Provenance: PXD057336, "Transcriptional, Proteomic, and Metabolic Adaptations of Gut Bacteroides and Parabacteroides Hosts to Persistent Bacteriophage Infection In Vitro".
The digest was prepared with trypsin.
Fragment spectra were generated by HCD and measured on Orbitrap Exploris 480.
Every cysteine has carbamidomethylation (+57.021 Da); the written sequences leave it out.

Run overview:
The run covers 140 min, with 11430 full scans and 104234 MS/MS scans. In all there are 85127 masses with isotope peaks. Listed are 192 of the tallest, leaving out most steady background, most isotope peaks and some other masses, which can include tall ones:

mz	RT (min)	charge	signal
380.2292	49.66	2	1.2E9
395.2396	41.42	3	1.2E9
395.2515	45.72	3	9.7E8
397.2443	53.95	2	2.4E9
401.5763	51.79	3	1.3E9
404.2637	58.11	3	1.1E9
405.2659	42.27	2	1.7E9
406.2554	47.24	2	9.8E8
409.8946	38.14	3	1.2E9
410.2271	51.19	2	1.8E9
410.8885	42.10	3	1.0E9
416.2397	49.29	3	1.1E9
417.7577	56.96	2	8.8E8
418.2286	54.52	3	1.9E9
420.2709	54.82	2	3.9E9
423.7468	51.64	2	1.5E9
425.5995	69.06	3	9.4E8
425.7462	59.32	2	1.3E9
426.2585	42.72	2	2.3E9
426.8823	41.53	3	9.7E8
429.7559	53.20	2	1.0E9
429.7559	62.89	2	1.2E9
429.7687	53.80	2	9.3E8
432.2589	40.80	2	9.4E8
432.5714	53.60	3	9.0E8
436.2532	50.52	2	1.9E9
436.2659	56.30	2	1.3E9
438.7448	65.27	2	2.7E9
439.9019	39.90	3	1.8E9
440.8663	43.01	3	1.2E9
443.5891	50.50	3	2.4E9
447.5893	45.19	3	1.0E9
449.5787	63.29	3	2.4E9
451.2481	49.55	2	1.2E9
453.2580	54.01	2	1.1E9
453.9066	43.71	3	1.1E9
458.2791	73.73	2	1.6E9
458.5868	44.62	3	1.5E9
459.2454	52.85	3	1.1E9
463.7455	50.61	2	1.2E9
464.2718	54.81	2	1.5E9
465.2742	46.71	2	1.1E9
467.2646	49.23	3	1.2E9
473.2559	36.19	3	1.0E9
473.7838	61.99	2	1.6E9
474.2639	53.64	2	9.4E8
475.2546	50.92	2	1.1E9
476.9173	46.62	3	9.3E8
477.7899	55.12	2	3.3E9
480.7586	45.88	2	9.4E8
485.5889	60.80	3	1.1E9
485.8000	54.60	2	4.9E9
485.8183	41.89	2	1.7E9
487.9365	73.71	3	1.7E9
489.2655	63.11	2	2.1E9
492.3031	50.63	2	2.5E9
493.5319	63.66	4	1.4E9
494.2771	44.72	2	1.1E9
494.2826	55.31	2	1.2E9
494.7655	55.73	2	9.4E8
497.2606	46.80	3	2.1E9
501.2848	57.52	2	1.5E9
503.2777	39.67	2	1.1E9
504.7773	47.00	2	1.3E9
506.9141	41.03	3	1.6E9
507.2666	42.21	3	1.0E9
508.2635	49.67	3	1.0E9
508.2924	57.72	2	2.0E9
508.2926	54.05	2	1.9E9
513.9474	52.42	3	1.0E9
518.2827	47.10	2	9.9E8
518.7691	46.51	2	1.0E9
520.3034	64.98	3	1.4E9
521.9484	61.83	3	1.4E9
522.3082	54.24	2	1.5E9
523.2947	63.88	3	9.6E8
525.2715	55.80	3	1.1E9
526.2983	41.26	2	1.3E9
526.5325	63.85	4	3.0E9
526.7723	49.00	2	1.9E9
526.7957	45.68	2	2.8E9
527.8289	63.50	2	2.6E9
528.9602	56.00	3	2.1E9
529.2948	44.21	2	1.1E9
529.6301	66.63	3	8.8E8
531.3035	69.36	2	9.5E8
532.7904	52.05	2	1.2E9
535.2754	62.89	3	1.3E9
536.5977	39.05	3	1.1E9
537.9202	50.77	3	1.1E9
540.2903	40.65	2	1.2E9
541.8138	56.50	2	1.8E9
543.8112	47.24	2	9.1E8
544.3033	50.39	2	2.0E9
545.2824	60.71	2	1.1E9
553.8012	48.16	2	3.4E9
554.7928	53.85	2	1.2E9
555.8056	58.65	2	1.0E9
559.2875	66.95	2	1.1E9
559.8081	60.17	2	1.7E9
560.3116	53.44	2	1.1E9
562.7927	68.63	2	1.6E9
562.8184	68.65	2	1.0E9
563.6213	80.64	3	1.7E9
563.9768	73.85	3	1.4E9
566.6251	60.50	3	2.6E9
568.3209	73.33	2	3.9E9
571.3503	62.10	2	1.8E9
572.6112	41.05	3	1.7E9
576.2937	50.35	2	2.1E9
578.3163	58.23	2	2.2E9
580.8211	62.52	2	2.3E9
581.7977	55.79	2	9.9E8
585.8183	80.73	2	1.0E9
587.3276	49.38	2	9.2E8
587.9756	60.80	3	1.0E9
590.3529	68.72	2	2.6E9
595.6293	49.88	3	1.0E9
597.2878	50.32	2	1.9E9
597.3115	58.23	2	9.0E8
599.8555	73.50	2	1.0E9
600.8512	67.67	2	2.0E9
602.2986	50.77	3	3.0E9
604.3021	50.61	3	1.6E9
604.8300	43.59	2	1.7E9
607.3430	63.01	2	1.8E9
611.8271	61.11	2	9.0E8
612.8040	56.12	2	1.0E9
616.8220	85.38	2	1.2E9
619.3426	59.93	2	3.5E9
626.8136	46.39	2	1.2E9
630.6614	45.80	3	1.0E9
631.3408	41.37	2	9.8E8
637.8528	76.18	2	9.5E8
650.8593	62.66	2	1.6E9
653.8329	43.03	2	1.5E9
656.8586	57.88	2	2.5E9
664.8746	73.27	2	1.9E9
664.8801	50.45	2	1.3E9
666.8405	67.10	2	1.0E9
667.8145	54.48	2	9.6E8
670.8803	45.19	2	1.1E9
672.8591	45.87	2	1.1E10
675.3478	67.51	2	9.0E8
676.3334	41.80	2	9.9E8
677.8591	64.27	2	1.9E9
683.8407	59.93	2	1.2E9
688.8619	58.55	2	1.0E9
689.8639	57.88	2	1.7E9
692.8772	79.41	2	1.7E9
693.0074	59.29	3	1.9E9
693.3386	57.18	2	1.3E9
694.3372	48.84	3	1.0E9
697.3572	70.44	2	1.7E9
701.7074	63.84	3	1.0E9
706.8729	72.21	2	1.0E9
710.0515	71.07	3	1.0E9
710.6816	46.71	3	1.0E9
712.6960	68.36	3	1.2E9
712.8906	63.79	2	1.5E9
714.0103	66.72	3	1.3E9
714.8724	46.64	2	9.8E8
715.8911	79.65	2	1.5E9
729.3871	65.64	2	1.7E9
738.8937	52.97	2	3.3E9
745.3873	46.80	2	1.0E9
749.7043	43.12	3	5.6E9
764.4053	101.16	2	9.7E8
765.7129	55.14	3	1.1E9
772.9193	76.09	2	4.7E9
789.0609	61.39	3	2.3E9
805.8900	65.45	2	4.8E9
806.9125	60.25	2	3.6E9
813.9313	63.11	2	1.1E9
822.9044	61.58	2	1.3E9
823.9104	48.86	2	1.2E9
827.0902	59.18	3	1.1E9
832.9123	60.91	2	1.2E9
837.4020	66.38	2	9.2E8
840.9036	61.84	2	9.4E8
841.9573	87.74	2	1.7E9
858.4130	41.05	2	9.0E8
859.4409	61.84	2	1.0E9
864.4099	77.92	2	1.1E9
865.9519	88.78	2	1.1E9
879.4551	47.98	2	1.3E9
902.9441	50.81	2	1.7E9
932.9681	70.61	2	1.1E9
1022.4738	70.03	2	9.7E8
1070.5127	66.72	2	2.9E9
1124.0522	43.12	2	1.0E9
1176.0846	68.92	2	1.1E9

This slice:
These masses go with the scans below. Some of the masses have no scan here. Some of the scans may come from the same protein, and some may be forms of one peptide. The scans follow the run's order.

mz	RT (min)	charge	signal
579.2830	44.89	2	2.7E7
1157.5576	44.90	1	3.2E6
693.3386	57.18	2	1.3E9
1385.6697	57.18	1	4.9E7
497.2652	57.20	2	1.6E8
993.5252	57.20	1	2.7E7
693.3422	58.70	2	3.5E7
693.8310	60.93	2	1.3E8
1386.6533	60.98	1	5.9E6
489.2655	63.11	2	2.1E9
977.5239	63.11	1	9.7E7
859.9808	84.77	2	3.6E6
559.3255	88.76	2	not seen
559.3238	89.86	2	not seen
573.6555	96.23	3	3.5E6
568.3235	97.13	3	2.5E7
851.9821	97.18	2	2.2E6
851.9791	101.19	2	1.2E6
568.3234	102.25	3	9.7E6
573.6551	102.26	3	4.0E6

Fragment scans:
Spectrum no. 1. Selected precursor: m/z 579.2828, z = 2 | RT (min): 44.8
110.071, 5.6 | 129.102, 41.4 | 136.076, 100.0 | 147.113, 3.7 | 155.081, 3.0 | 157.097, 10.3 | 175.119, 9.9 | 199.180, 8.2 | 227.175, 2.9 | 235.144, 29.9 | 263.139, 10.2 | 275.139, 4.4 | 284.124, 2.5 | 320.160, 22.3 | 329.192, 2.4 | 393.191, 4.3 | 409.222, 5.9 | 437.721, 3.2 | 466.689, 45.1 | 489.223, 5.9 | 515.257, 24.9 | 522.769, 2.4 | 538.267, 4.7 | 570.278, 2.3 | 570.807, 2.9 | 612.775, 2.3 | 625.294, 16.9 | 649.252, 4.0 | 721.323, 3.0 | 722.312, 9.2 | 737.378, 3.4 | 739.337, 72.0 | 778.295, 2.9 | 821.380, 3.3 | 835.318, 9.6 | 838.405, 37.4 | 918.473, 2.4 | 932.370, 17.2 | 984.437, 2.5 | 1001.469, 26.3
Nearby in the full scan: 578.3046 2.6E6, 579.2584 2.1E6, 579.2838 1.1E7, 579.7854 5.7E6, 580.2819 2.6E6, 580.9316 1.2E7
Fragment annotation:
y1 +R 175.119
y3 +YA 409.222
y4 +E 538.267
y5 +S 625.294
y6 +N 739.337
y7 +V 838.405
y8 +Y 1001.469
b2 +GV 157.097
b3 +Y 320.160
y6-18 721.323
y6-17 722.312
y7-17 821.380
y8-17 984.437
b5-18 515.257
a2 129.102
prec-18^2+ 570.278
VY-28 internal 235.144
VY internal 263.139
immonium Y 136.076
Proposed peptide: GVYVNSEYAR (secure)
From: Cell surface protein (DWX27_23740, A0AAQ0LIL2, Bacteroides intestinalis)

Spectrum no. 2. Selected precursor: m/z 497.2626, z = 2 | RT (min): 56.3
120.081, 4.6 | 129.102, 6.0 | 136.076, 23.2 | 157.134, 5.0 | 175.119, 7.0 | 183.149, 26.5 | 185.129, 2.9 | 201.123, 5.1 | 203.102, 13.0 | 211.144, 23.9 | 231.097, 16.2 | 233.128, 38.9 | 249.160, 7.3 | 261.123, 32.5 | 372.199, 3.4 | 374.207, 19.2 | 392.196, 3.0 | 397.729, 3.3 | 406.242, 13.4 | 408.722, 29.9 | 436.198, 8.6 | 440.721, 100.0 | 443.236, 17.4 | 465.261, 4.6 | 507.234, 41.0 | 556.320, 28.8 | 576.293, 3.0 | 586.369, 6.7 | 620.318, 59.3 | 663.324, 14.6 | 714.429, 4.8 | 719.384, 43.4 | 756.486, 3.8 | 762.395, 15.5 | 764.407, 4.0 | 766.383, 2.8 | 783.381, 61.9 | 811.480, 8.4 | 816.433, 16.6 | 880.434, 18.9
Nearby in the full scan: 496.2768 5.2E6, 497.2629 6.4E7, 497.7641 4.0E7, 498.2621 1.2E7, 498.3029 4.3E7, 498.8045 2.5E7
Fragment annotation:
y1 +R 175.119
y3 +NM[+15.9949] 436.198
y4 +A 507.234
y5 +L 620.318
y6 +Y 783.381
y6^2+ 392.196
y7 +P 880.434
y7^2+ 440.721
b2 +LP 211.144
b3 +Y 374.207
y3-64 372.199
y4-64 443.236
y5-64 556.320
y6-64 719.384
y7-64 816.433
y7-64^2+ 408.722
a2 183.149
prec-64^2+ 465.261
LA-28 internal 157.134
LA internal 185.129
PY-28 internal 233.128
PY internal 261.123
immonium Y 136.076
Proposed peptide: LPYLANM[+15.9949]R (secure)
From: Cell surface protein (DWX27_23740, A0AAQ0LIL2, Bacteroides intestinalis)

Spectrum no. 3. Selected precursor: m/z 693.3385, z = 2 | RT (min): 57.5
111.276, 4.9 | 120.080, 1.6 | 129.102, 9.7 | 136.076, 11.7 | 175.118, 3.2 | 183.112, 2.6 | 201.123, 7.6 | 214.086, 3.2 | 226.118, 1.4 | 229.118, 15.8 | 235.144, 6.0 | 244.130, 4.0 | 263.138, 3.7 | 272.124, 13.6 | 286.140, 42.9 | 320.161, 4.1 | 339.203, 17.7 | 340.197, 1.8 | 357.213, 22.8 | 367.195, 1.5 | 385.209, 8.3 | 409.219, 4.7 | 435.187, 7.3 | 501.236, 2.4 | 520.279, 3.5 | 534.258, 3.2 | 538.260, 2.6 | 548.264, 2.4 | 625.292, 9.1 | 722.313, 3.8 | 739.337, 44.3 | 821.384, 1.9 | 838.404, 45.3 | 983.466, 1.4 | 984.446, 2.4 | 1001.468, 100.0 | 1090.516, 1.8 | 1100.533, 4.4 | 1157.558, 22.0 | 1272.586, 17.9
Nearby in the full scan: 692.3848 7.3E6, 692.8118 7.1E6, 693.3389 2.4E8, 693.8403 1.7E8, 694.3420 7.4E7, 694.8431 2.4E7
Relative to scan 1, the neutral mass is about 228.11 Da heavier. Recurring here: that scan's y1, y3, y4, y5, y6, y7 and y8. Shifted by that mass: scan 1's b2 to 385.209 (b4 here).
Fragment annotation:
y1 +R 175.118
y3 +YA 409.219
y4 +E 538.260
y5 +S 625.292
y6 +N 739.337
y7 +V 838.404
y8 +Y 1001.468
y8^2+ 501.236
y9 +V 1100.533
y10 +G 1157.558
y11 +D 1272.586
b2 +ID 229.118
b3 +G 286.140
b4 +V 385.209
y6-17 722.313
y7-17 821.384
y8-18 983.466
y8-17 984.446
b4-18 367.195
a2 201.123
a4 357.213
VY-28 internal 235.144
VY internal 263.138
DGV internal 272.124
GVY internal 320.161
DGVY internal 435.187
immonium Y 136.076
Proposed peptide: IDGVYVNSEYAR (secure)
From: Cell surface protein (DWX27_23740, A0AAQ0LIL2, Bacteroides intestinalis)

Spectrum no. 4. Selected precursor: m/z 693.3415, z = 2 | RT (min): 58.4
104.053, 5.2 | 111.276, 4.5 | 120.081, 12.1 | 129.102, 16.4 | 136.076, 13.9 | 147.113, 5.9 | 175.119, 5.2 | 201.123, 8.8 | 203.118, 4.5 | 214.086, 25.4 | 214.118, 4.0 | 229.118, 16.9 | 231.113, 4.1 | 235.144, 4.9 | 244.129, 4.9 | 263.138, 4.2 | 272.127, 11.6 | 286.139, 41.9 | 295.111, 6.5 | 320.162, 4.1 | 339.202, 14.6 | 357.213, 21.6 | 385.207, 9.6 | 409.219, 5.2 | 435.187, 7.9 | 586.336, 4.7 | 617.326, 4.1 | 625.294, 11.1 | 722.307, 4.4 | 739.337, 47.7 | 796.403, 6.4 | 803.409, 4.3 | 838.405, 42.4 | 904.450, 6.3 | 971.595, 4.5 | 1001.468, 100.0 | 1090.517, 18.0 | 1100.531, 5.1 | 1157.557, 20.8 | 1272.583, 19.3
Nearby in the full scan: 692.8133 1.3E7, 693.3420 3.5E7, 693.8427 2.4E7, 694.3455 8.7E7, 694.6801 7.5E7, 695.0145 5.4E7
The same precursor as scan 3. Shared peaks include that scan's y3, y5, y6, y7, y8, y9, y10 and y11.
Fragment annotation:
y1 +R 175.119
y3 +YA 409.219
y5 +SE 625.294
y6 +N 739.337
y7 +V 838.405
y8 +Y 1001.468
y9 +V 1100.531
y10 +G 1157.557
y11 +D 1272.583
b2 +ID 229.118
b3 +G 286.139
b4 +V 385.207
y6-17 722.307
a2 201.123
a4 357.213
VN internal 214.118
VY-28 internal 235.144
VY internal 263.138
GVY internal 320.162
DGVY internal 435.187
immonium Y 136.076
Proposed peptide: IDGVYVNSEYAR (secure)
From: Cell surface protein (DWX27_23740, A0AAQ0LIL2, Bacteroides intestinalis)

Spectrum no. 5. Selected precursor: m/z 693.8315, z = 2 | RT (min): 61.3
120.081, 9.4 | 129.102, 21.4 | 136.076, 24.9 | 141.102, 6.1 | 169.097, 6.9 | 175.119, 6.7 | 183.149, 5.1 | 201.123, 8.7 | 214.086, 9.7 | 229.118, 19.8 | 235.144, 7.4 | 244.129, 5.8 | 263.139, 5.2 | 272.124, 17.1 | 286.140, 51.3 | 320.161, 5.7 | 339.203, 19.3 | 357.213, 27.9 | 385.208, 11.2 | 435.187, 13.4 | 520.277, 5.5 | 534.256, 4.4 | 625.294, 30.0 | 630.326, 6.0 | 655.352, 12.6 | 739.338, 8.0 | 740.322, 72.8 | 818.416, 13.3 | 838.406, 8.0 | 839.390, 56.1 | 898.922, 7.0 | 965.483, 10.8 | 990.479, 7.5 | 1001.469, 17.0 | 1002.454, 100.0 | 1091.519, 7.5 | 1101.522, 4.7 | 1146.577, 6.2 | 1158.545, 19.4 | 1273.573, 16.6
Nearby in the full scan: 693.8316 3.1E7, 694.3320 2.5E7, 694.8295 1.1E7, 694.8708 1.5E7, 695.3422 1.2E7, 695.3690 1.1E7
Against scan 4, this peptide measures about 0.98 Da heavier. The peaks in common include scan 4's b2, b3, b4, y1 and y5. Shifted by that mass: scan 4's y6 to 740.322, y7 to 839.390, y8 to 1002.454, y9 to 1101.522, y10 to 1158.545.
Fragment annotation:
y1 +R 175.119
y5 625.294
y6 +N[+0.9840] 740.322
y7 +V 839.390
y8 +Y 1002.454
y9 +V 1101.522
y10 +G 1158.545
y11 +D 1273.573
b2 +ID 229.118
b3 +G 286.140
b4 +V 385.208
a2 201.123
a4 357.213
VY-28 internal 235.144
VY internal 263.139
DGV internal 272.124
GVY internal 320.161
DGVY internal 435.187
immonium Y 136.076
Proposed peptide: IDGVYVN[+0.9840]SEYAR (secure)
From: Cell surface protein (DWX27_23740, A0AAQ0LIL2, Bacteroides intestinalis)

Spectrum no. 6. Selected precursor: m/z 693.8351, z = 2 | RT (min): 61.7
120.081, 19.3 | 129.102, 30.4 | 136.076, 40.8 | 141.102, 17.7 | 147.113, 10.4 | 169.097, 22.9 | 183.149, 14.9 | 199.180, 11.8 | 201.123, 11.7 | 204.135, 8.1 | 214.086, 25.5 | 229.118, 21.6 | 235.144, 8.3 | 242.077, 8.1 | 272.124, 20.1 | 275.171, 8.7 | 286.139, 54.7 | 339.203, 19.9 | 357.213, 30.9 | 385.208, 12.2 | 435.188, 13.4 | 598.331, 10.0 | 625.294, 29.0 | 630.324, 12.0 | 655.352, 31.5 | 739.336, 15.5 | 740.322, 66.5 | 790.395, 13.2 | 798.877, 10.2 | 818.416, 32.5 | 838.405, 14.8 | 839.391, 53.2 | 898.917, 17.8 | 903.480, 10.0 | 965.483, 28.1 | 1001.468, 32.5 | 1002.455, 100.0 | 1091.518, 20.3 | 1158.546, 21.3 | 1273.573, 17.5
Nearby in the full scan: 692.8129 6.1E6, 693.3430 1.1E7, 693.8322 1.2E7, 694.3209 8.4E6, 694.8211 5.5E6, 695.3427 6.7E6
Same precursor as scan 5 and at about the same time. The peaks in common include scan 5's b3, b4, y5, y6, y7, y8, y10 and y11.
Fragment annotation:
y5 625.294
y6 +N[+0.9840] 740.322
y7 +V 839.391
y8 +Y 1002.455
y10 +GV 1158.546
y11 +D 1273.573
b2 +ID 229.118
b3 +G 286.139
b4 +V 385.208
a2 201.123
a4 357.213
DGV internal 272.124
DGVY internal 435.188
immonium Y 136.076
Proposed peptide: IDGVYVN[+0.9840]SEYAR (secure)
From: Cell surface protein (DWX27_23740, A0AAQ0LIL2, Bacteroides intestinalis)

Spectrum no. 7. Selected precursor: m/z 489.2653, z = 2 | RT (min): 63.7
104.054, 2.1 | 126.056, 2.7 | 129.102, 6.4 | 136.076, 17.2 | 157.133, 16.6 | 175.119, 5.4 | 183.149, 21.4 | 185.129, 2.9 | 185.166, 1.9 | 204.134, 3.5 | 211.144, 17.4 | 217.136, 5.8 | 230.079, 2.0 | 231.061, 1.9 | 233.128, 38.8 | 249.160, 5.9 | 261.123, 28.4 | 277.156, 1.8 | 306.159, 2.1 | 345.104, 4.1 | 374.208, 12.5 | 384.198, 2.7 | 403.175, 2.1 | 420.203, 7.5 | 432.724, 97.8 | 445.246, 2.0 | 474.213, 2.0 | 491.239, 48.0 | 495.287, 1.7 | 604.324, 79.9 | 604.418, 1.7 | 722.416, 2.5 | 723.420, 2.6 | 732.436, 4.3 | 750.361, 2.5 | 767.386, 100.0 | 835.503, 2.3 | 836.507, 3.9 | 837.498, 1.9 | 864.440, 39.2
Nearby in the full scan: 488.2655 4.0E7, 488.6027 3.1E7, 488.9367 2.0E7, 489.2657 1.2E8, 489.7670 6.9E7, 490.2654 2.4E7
Compared with scan 2, the neutral mass is about 15.99 Da lighter. The peaks in common include scan 2's b2, b3 and y1. Moved by the same mass, divided by the ion's charge: that scan's y3 to 420.203, y4 to 491.239, y5 to 604.324, y6 to 767.386, y6^2+ to 384.198.
Fragment annotation:
y1 +R 175.119
y2 +M 306.159
y3 +N 420.203
y4 +A 491.239
y5 +L 604.324
y6 +Y 767.386
y6^2+ 384.198
y7 +P 864.440
y7^2+ 432.724
b2 +LP 211.144
b3 +Y 374.208
y3-17 403.175
y4-17 474.213
y6-17 750.361
a2 183.149
LA-28 internal 157.133
LA internal 185.129
PY-28 internal 233.128
YL-28 internal 249.160
PY internal 261.123
YL internal 277.156
PYLA internal 445.246
immonium M 104.054
immonium Y 136.076
Proposed peptide: LPYLANMR (secure)
From: Cell surface protein (DWX27_23740, A0AAQ0LIL2, Bacteroides intestinalis)

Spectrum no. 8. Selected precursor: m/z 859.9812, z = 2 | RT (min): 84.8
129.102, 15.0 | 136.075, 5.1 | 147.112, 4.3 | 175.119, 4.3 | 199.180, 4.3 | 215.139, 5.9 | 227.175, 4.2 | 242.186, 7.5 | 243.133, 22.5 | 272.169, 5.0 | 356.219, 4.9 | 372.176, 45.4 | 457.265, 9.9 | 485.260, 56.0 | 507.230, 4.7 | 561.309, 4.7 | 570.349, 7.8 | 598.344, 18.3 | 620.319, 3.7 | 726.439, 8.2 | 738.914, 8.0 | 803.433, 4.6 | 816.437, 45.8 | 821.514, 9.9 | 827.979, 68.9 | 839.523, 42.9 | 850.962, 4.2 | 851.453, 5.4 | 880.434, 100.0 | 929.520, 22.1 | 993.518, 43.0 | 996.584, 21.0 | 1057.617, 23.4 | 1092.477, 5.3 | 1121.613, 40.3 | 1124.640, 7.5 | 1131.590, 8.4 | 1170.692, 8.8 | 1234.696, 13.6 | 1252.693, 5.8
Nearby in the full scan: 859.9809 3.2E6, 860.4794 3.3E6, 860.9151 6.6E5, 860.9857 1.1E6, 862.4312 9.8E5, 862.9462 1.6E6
Compared with scan 2, the neutral mass is about 725.44 Da heavier. Recurring here: that scan's y1, y4, y5 and y7. Moved by the same mass, divided by the ion's charge: that scan's y7^2+ to 803.433 (y13^2+ here).
Fragment annotation:
y1 +R 175.119
y4 +ANM[+15.9949] 507.230
y5 +L 620.319
y7 +PY 880.434
y8 +L 993.518
y9 +K 1121.613
y9^2+ 561.309
y10 +I 1234.696
y12^2+ +EL 738.914
y13^2+ +E 803.433
b2 +IE 243.133
b3 +E 372.176
b4 +L 485.260
b5 +I 598.344
b6 +K 726.439
b7 +L 839.523
y7-64 816.437
y8-64 929.520
y9-64 1057.617
y10-64 1170.692
b7-18 821.514
a2 215.139
a4 457.265
a5 570.349
prec-64^2+ 827.979
LI-28 internal 199.180
LI internal 227.175
IK internal 242.186
ELI internal 356.219
immonium Y 136.075
Proposed peptide: IEELIKLPYLANM[+15.9949]R (secure)
From: Cell surface protein (DWX27_23740, A0AAQ0LIL2, Bacteroides intestinalis)

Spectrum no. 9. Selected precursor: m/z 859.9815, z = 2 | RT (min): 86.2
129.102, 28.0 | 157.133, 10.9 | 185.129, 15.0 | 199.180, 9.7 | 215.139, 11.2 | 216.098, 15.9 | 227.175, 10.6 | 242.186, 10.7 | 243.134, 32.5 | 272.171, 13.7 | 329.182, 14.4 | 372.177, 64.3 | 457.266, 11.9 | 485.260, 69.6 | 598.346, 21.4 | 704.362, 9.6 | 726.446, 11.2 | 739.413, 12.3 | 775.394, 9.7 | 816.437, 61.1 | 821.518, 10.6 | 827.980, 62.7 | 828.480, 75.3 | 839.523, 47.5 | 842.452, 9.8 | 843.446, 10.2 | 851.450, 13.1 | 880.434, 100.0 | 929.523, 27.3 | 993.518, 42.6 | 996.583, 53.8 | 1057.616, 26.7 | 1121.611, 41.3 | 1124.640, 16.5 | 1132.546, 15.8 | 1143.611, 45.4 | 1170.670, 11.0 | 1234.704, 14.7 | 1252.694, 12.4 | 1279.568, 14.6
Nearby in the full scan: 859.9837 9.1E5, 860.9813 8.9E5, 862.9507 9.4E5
Same precursor as scan 8. Shared peaks include that scan's b4, b5, b6, b7, y7, y8, y9 and y10.
Fragment annotation:
y7 880.434
y8 +L 993.518
y9 +K 1121.611
y10 +I 1234.704
b2 +IE 243.134
b3 +E 372.177
b4 +L 485.260
b5 +I 598.346
b6 +K 726.446
b7 +L 839.523
y7-64 816.437
y8-64 929.523
y9-64 1057.616
b7-18 821.518
a2 215.139
a4 457.266
prec-64^2+ 827.980
LA-28 internal 157.133
LA internal 185.129
LI-28 internal 199.180
LI internal 227.175
IK internal 242.186
prec-64^2+ 13C 828.480
Proposed peptide: IEELIKLPYLANM[+15.9949]R (probable)
From: Cell surface protein (DWX27_23740, A0AAQ0LIL2, Bacteroides intestinalis)

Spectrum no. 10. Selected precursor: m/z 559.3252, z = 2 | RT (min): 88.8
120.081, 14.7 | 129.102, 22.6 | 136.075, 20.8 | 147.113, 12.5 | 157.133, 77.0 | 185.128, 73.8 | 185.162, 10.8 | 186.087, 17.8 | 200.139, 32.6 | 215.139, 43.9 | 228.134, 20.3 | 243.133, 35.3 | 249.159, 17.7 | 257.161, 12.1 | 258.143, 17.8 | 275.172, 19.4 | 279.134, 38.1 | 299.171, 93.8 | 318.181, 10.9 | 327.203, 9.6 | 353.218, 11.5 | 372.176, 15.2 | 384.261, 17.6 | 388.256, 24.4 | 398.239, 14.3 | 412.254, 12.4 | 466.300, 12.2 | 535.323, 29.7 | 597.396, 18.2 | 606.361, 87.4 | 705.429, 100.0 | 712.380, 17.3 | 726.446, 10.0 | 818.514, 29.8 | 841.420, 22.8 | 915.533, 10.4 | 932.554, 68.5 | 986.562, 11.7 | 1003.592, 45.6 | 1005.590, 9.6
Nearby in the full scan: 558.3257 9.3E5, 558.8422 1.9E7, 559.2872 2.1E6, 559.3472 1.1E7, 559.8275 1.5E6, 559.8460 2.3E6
Compared with scan 8, this peptide measures about 601.31 Da lighter. Recurring here: scan 8's b2, b3 and b6.
Fragment annotation:
y2 +PY 279.134
b2 +IE 243.133
b3 +E 372.176
b6 +LIK 726.446
y8-18 986.562
a2 215.139
immonium Y 136.075
Proposed peptide: IEELIKLPY (uncertain)
From: Cell surface protein (DWX27_23740, A0AAQ0LIL2, Bacteroides intestinalis), if the peptide is right

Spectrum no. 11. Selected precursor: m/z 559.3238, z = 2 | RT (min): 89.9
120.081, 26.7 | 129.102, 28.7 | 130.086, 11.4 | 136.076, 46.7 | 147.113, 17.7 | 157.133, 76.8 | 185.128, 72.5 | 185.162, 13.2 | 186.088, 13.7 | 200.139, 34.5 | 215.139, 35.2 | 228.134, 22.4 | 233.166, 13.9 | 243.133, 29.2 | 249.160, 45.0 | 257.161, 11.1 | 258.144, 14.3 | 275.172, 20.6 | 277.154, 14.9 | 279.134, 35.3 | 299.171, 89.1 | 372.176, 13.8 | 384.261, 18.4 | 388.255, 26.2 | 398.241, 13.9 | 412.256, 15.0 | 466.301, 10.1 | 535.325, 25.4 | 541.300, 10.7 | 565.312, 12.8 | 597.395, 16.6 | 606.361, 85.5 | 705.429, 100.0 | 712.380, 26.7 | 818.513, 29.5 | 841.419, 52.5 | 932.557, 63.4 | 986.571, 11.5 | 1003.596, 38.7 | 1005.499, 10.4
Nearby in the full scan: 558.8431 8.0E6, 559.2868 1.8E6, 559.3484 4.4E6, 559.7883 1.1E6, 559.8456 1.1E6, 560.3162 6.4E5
Fragment annotation: -
Proposed peptide: unidentified

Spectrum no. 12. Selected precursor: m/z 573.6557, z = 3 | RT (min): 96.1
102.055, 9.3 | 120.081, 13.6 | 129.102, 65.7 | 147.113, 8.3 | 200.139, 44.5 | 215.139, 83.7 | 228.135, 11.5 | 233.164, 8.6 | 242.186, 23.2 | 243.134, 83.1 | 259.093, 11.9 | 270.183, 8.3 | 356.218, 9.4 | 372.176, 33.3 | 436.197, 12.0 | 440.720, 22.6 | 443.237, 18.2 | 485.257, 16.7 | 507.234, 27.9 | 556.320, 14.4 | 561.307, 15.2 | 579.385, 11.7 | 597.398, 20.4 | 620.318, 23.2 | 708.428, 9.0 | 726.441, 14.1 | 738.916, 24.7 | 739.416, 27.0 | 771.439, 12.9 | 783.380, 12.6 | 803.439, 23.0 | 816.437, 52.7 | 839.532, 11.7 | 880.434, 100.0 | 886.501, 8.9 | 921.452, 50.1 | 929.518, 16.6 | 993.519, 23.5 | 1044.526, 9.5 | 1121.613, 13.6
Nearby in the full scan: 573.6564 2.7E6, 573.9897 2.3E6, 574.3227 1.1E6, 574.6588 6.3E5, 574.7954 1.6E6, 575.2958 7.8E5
The same neutral mass as scan 8, in a different charge state, but 11 min later. The peaks in common include scan 8's y4, y5, y7, y8, y9, y9^2+, y12^2+ and y13^2+.
Fragment annotation:
y3 +NM[+15.9949]R 436.197
y4 +A 507.234
y5 +L 620.318
y6 +Y 783.380
y7 +P 880.434
y7^2+ 440.720
y8 +L 993.519
y9 +K 1121.613
y9^2+ 561.307
y12^2+ +ELI 738.916
y13^2+ +E 803.439
b2 +IE 243.134
b3 +E 372.176
b4 +L 485.257
b6 +IK 726.441
y4-64 443.237
y5-64 556.320
y7-64 816.437
y8-64 929.518
y13-64^2+ 771.439
b6-18 708.428
a2 215.139
IK internal 242.186
EE internal 259.093
ELI internal 356.218
immonium E 102.055
y12^2+ 13C 739.416
Proposed peptide: IEELIKLPYLANM[+15.9949]R (secure)
From: Cell surface protein (DWX27_23740, A0AAQ0LIL2, Bacteroides intestinalis)

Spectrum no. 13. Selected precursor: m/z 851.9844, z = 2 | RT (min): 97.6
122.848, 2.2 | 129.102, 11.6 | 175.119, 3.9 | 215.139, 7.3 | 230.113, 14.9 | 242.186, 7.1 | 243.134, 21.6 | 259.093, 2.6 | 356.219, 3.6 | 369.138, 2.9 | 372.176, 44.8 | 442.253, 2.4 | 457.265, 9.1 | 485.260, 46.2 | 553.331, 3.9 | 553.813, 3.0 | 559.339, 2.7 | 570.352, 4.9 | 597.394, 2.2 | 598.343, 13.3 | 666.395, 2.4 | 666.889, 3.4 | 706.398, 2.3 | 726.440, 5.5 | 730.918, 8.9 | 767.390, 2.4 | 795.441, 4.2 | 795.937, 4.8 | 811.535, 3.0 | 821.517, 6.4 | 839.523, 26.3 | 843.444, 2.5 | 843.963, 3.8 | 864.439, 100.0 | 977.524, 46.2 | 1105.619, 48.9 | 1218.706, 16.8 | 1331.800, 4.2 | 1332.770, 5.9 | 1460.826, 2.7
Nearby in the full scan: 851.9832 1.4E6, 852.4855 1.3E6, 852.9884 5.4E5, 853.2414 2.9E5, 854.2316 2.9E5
Relative to scan 12, this peptide measures about 15.99 Da lighter. The peaks in common include scan 12's b2, b3, b4 and b6. Moved by the same mass, divided by the ion's charge: that scan's y6 to 767.390, y7 to 864.439, y8 to 977.524, y9 to 1105.619, y12^2+ to 730.918.
Fragment annotation:
y1 +R 175.119
y6 767.390
y7 +P 864.439
y8 +L 977.524
y9 +K 1105.619
y10 +I 1218.706
y11^2+ +L 666.395
y12 +E 1460.826
y12^2+ 730.918
y13^2+ +E 795.441
b2 +IE 243.134
b3 +E 372.176
b4 +L 485.260
b5 +I 598.343
b6 +K 726.440
b7 +L 839.523
b7-18 821.517
a2 215.139
a4 457.265
a5 570.352
IK internal 242.186
EE internal 259.093
ELI internal 356.219
y13^2+ 13C 795.937
Proposed peptide: IEELIKLPYLANMR (secure)
From: Cell surface protein (DWX27_23740, A0AAQ0LIL2, Bacteroides intestinalis)

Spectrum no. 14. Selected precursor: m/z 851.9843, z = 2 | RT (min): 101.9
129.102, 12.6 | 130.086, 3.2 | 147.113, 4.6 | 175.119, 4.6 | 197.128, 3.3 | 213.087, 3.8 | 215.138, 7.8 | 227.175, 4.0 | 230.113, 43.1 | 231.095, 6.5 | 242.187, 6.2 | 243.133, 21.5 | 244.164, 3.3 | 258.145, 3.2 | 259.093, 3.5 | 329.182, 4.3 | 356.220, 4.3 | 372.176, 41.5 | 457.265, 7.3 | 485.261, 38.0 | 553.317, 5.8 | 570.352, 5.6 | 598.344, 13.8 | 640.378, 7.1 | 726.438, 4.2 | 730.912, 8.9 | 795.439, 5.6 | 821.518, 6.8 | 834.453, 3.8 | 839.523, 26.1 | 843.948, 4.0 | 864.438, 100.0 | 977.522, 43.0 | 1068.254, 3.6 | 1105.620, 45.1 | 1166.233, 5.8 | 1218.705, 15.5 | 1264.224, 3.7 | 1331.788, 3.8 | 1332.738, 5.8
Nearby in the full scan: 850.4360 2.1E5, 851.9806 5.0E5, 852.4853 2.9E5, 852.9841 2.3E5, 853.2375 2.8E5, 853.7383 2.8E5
Same precursor as scan 13, but 4 min later. Recurring here: that scan's b7, y1, y7, y8, y9, y10, y12^2+ and y13^2+.
Fragment annotation:
y1 +R 175.119
y7 864.438
y8 +L 977.522
y9 +K 1105.620
y9^2+ 553.317
y10 +I 1218.705
y11 +L 1331.788
y12^2+ +E 730.912
y13^2+ +E 795.439
b2 +IE 243.133
b3 +E 372.176
b4 +L 485.261
b5 +I 598.344
b6 +K 726.438
b7 +L 839.523
b7-18 821.518
a2 215.138
a4 457.265
a5 570.352
LI internal 227.175
IK internal 242.187
EE internal 259.093
ELI internal 356.220
Proposed peptide: IEELIKLPYLANMR (secure)
From: Cell surface protein (DWX27_23740, A0AAQ0LIL2, Bacteroides intestinalis)

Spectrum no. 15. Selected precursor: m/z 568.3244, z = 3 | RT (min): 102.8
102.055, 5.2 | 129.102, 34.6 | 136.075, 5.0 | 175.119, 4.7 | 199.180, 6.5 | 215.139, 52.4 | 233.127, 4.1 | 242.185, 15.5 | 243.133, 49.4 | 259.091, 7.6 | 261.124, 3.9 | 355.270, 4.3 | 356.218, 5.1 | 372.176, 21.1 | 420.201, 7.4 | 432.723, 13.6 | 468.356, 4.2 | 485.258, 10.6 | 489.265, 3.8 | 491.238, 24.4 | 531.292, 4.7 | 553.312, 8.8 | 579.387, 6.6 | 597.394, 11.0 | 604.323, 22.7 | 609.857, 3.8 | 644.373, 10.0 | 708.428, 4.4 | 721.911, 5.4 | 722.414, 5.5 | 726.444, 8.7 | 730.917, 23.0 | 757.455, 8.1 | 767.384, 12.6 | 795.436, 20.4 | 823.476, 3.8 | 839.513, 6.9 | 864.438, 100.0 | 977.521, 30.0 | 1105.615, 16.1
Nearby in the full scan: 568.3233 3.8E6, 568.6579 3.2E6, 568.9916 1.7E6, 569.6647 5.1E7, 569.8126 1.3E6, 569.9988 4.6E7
Same neutral mass as scan 14, in a different charge state. The peaks in common include that scan's b6, y1, y7, y8, y9, y9^2+, y12^2+ and y13^2+.
Fragment annotation:
y1 +R 175.119
y3 +NM 420.201
y4 +A 491.238
y5 +L 604.323
y6 +Y 767.384
y7 +P 864.438
y7^2+ 432.723
y8 +L 977.521
y8^2+ 489.265
y9 +K 1105.615
y9^2+ 553.312
y10^2+ +I 609.857
y12^2+ +EL 730.917
y13^2+ +E 795.436
b2 +IE 243.133
b3 +E 372.176
b4 +L 485.258
b6 +IK 726.444
y12-18^2+ 721.911
b6-18 708.428
a2 215.139
PY-28 internal 233.127
IK internal 242.185
EE internal 259.091
PY internal 261.124
LIK internal 355.270
ELI internal 356.218
LIKL internal 468.356
immonium E 102.055
immonium Y 136.075
y12-18^2+ 13C 722.414
Proposed peptide: IEELIKLPYLANMR (secure)
From: Cell surface protein (DWX27_23740, A0AAQ0LIL2, Bacteroides intestinalis)

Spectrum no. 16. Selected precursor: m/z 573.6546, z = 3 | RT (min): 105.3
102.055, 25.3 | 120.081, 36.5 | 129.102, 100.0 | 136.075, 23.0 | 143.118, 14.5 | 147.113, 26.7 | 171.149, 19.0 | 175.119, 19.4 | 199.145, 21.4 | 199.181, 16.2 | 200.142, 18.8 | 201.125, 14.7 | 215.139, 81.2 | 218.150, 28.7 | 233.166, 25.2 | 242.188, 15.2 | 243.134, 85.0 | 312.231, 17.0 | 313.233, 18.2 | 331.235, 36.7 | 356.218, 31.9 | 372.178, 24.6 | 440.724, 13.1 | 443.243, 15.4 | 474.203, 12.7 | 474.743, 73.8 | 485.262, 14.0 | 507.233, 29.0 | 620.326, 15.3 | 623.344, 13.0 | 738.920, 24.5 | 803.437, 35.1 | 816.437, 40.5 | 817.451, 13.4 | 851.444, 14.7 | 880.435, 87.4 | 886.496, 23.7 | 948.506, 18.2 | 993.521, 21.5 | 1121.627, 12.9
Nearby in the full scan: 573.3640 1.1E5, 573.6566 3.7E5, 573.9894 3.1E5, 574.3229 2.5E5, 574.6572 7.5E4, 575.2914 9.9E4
The same precursor as scan 12, but 9 min later. Recurring here: that scan's y4, y5, y7, y7^2+, y8, y9, y12^2+ and y13^2+.
Fragment annotation:
y1 +R 175.119
y4 +ANM[+15.9949] 507.233
y5 +L 620.326
y7 +PY 880.435
y7^2+ 440.724
y8 +L 993.521
y9 +K 1121.627
y12^2+ +ELI 738.920
y13^2+ +E 803.437
b2 +IE 243.134
b3 +E 372.178
b4 +L 485.262
y7-64 816.437
a2 215.139
IK internal 242.188
ELI internal 356.218
immonium E 102.055
immonium Y 136.075
Proposed peptide: IEELIKLPYLANM[+15.9949]R (secure)
From: Cell surface protein (DWX27_23740, A0AAQ0LIL2, Bacteroides intestinalis)

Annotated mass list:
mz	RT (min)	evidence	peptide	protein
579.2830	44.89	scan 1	GVYVNSEYAR	Cell surface protein (A0AAQ0LIL2)
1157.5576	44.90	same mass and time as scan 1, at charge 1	GVYVNSEYAR	Cell surface protein (A0AAQ0LIL2)
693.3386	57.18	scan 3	IDGVYVNSEYAR	Cell surface protein (A0AAQ0LIL2)
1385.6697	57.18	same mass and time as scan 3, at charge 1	IDGVYVNSEYAR	Cell surface protein (A0AAQ0LIL2)
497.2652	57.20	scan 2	LPYLANM[+15.9949]R	Cell surface protein (A0AAQ0LIL2)
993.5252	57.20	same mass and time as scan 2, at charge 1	LPYLANM[+15.9949]R	Cell surface protein (A0AAQ0LIL2)
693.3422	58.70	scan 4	IDGVYVNSEYAR	Cell surface protein (A0AAQ0LIL2)
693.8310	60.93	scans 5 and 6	IDGVYVN[+0.9840]SEYAR	Cell surface protein (A0AAQ0LIL2)
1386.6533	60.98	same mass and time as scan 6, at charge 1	IDGVYVN[+0.9840]SEYAR	Cell surface protein (A0AAQ0LIL2)
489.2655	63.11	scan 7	LPYLANMR	Cell surface protein (A0AAQ0LIL2)
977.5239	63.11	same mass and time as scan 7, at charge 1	LPYLANMR	Cell surface protein (A0AAQ0LIL2)
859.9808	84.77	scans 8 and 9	IEELIKLPYLANM[+15.9949]R	Cell surface protein (A0AAQ0LIL2)
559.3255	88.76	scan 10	IEELIKLPY (uncertain)	Cell surface protein (A0AAQ0LIL2), if the peptide is right
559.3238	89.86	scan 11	unassigned	-
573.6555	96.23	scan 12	IEELIKLPYLANM[+15.9949]R	Cell surface protein (A0AAQ0LIL2)
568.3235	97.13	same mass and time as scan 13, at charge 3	IEELIKLPYLANMR	Cell surface protein (A0AAQ0LIL2)
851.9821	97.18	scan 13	IEELIKLPYLANMR	Cell surface protein (A0AAQ0LIL2)
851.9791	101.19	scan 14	IEELIKLPYLANMR	Cell surface protein (A0AAQ0LIL2)
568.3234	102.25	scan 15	IEELIKLPYLANMR	Cell surface protein (A0AAQ0LIL2)
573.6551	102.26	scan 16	IEELIKLPYLANM[+15.9949]R	Cell surface protein (A0AAQ0LIL2)

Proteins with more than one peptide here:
- Scans 1, 2, 3, 4, 5, 6, 7, 8, 9, 12, 13, 14, 15 and 16: 4 peptides of Cell surface protein (DWX27_23740, A0AAQ0LIL2, Bacteroides intestinalis). These scans cover residues 340-365 of its 1050 residues. Scan 10 may belong here too.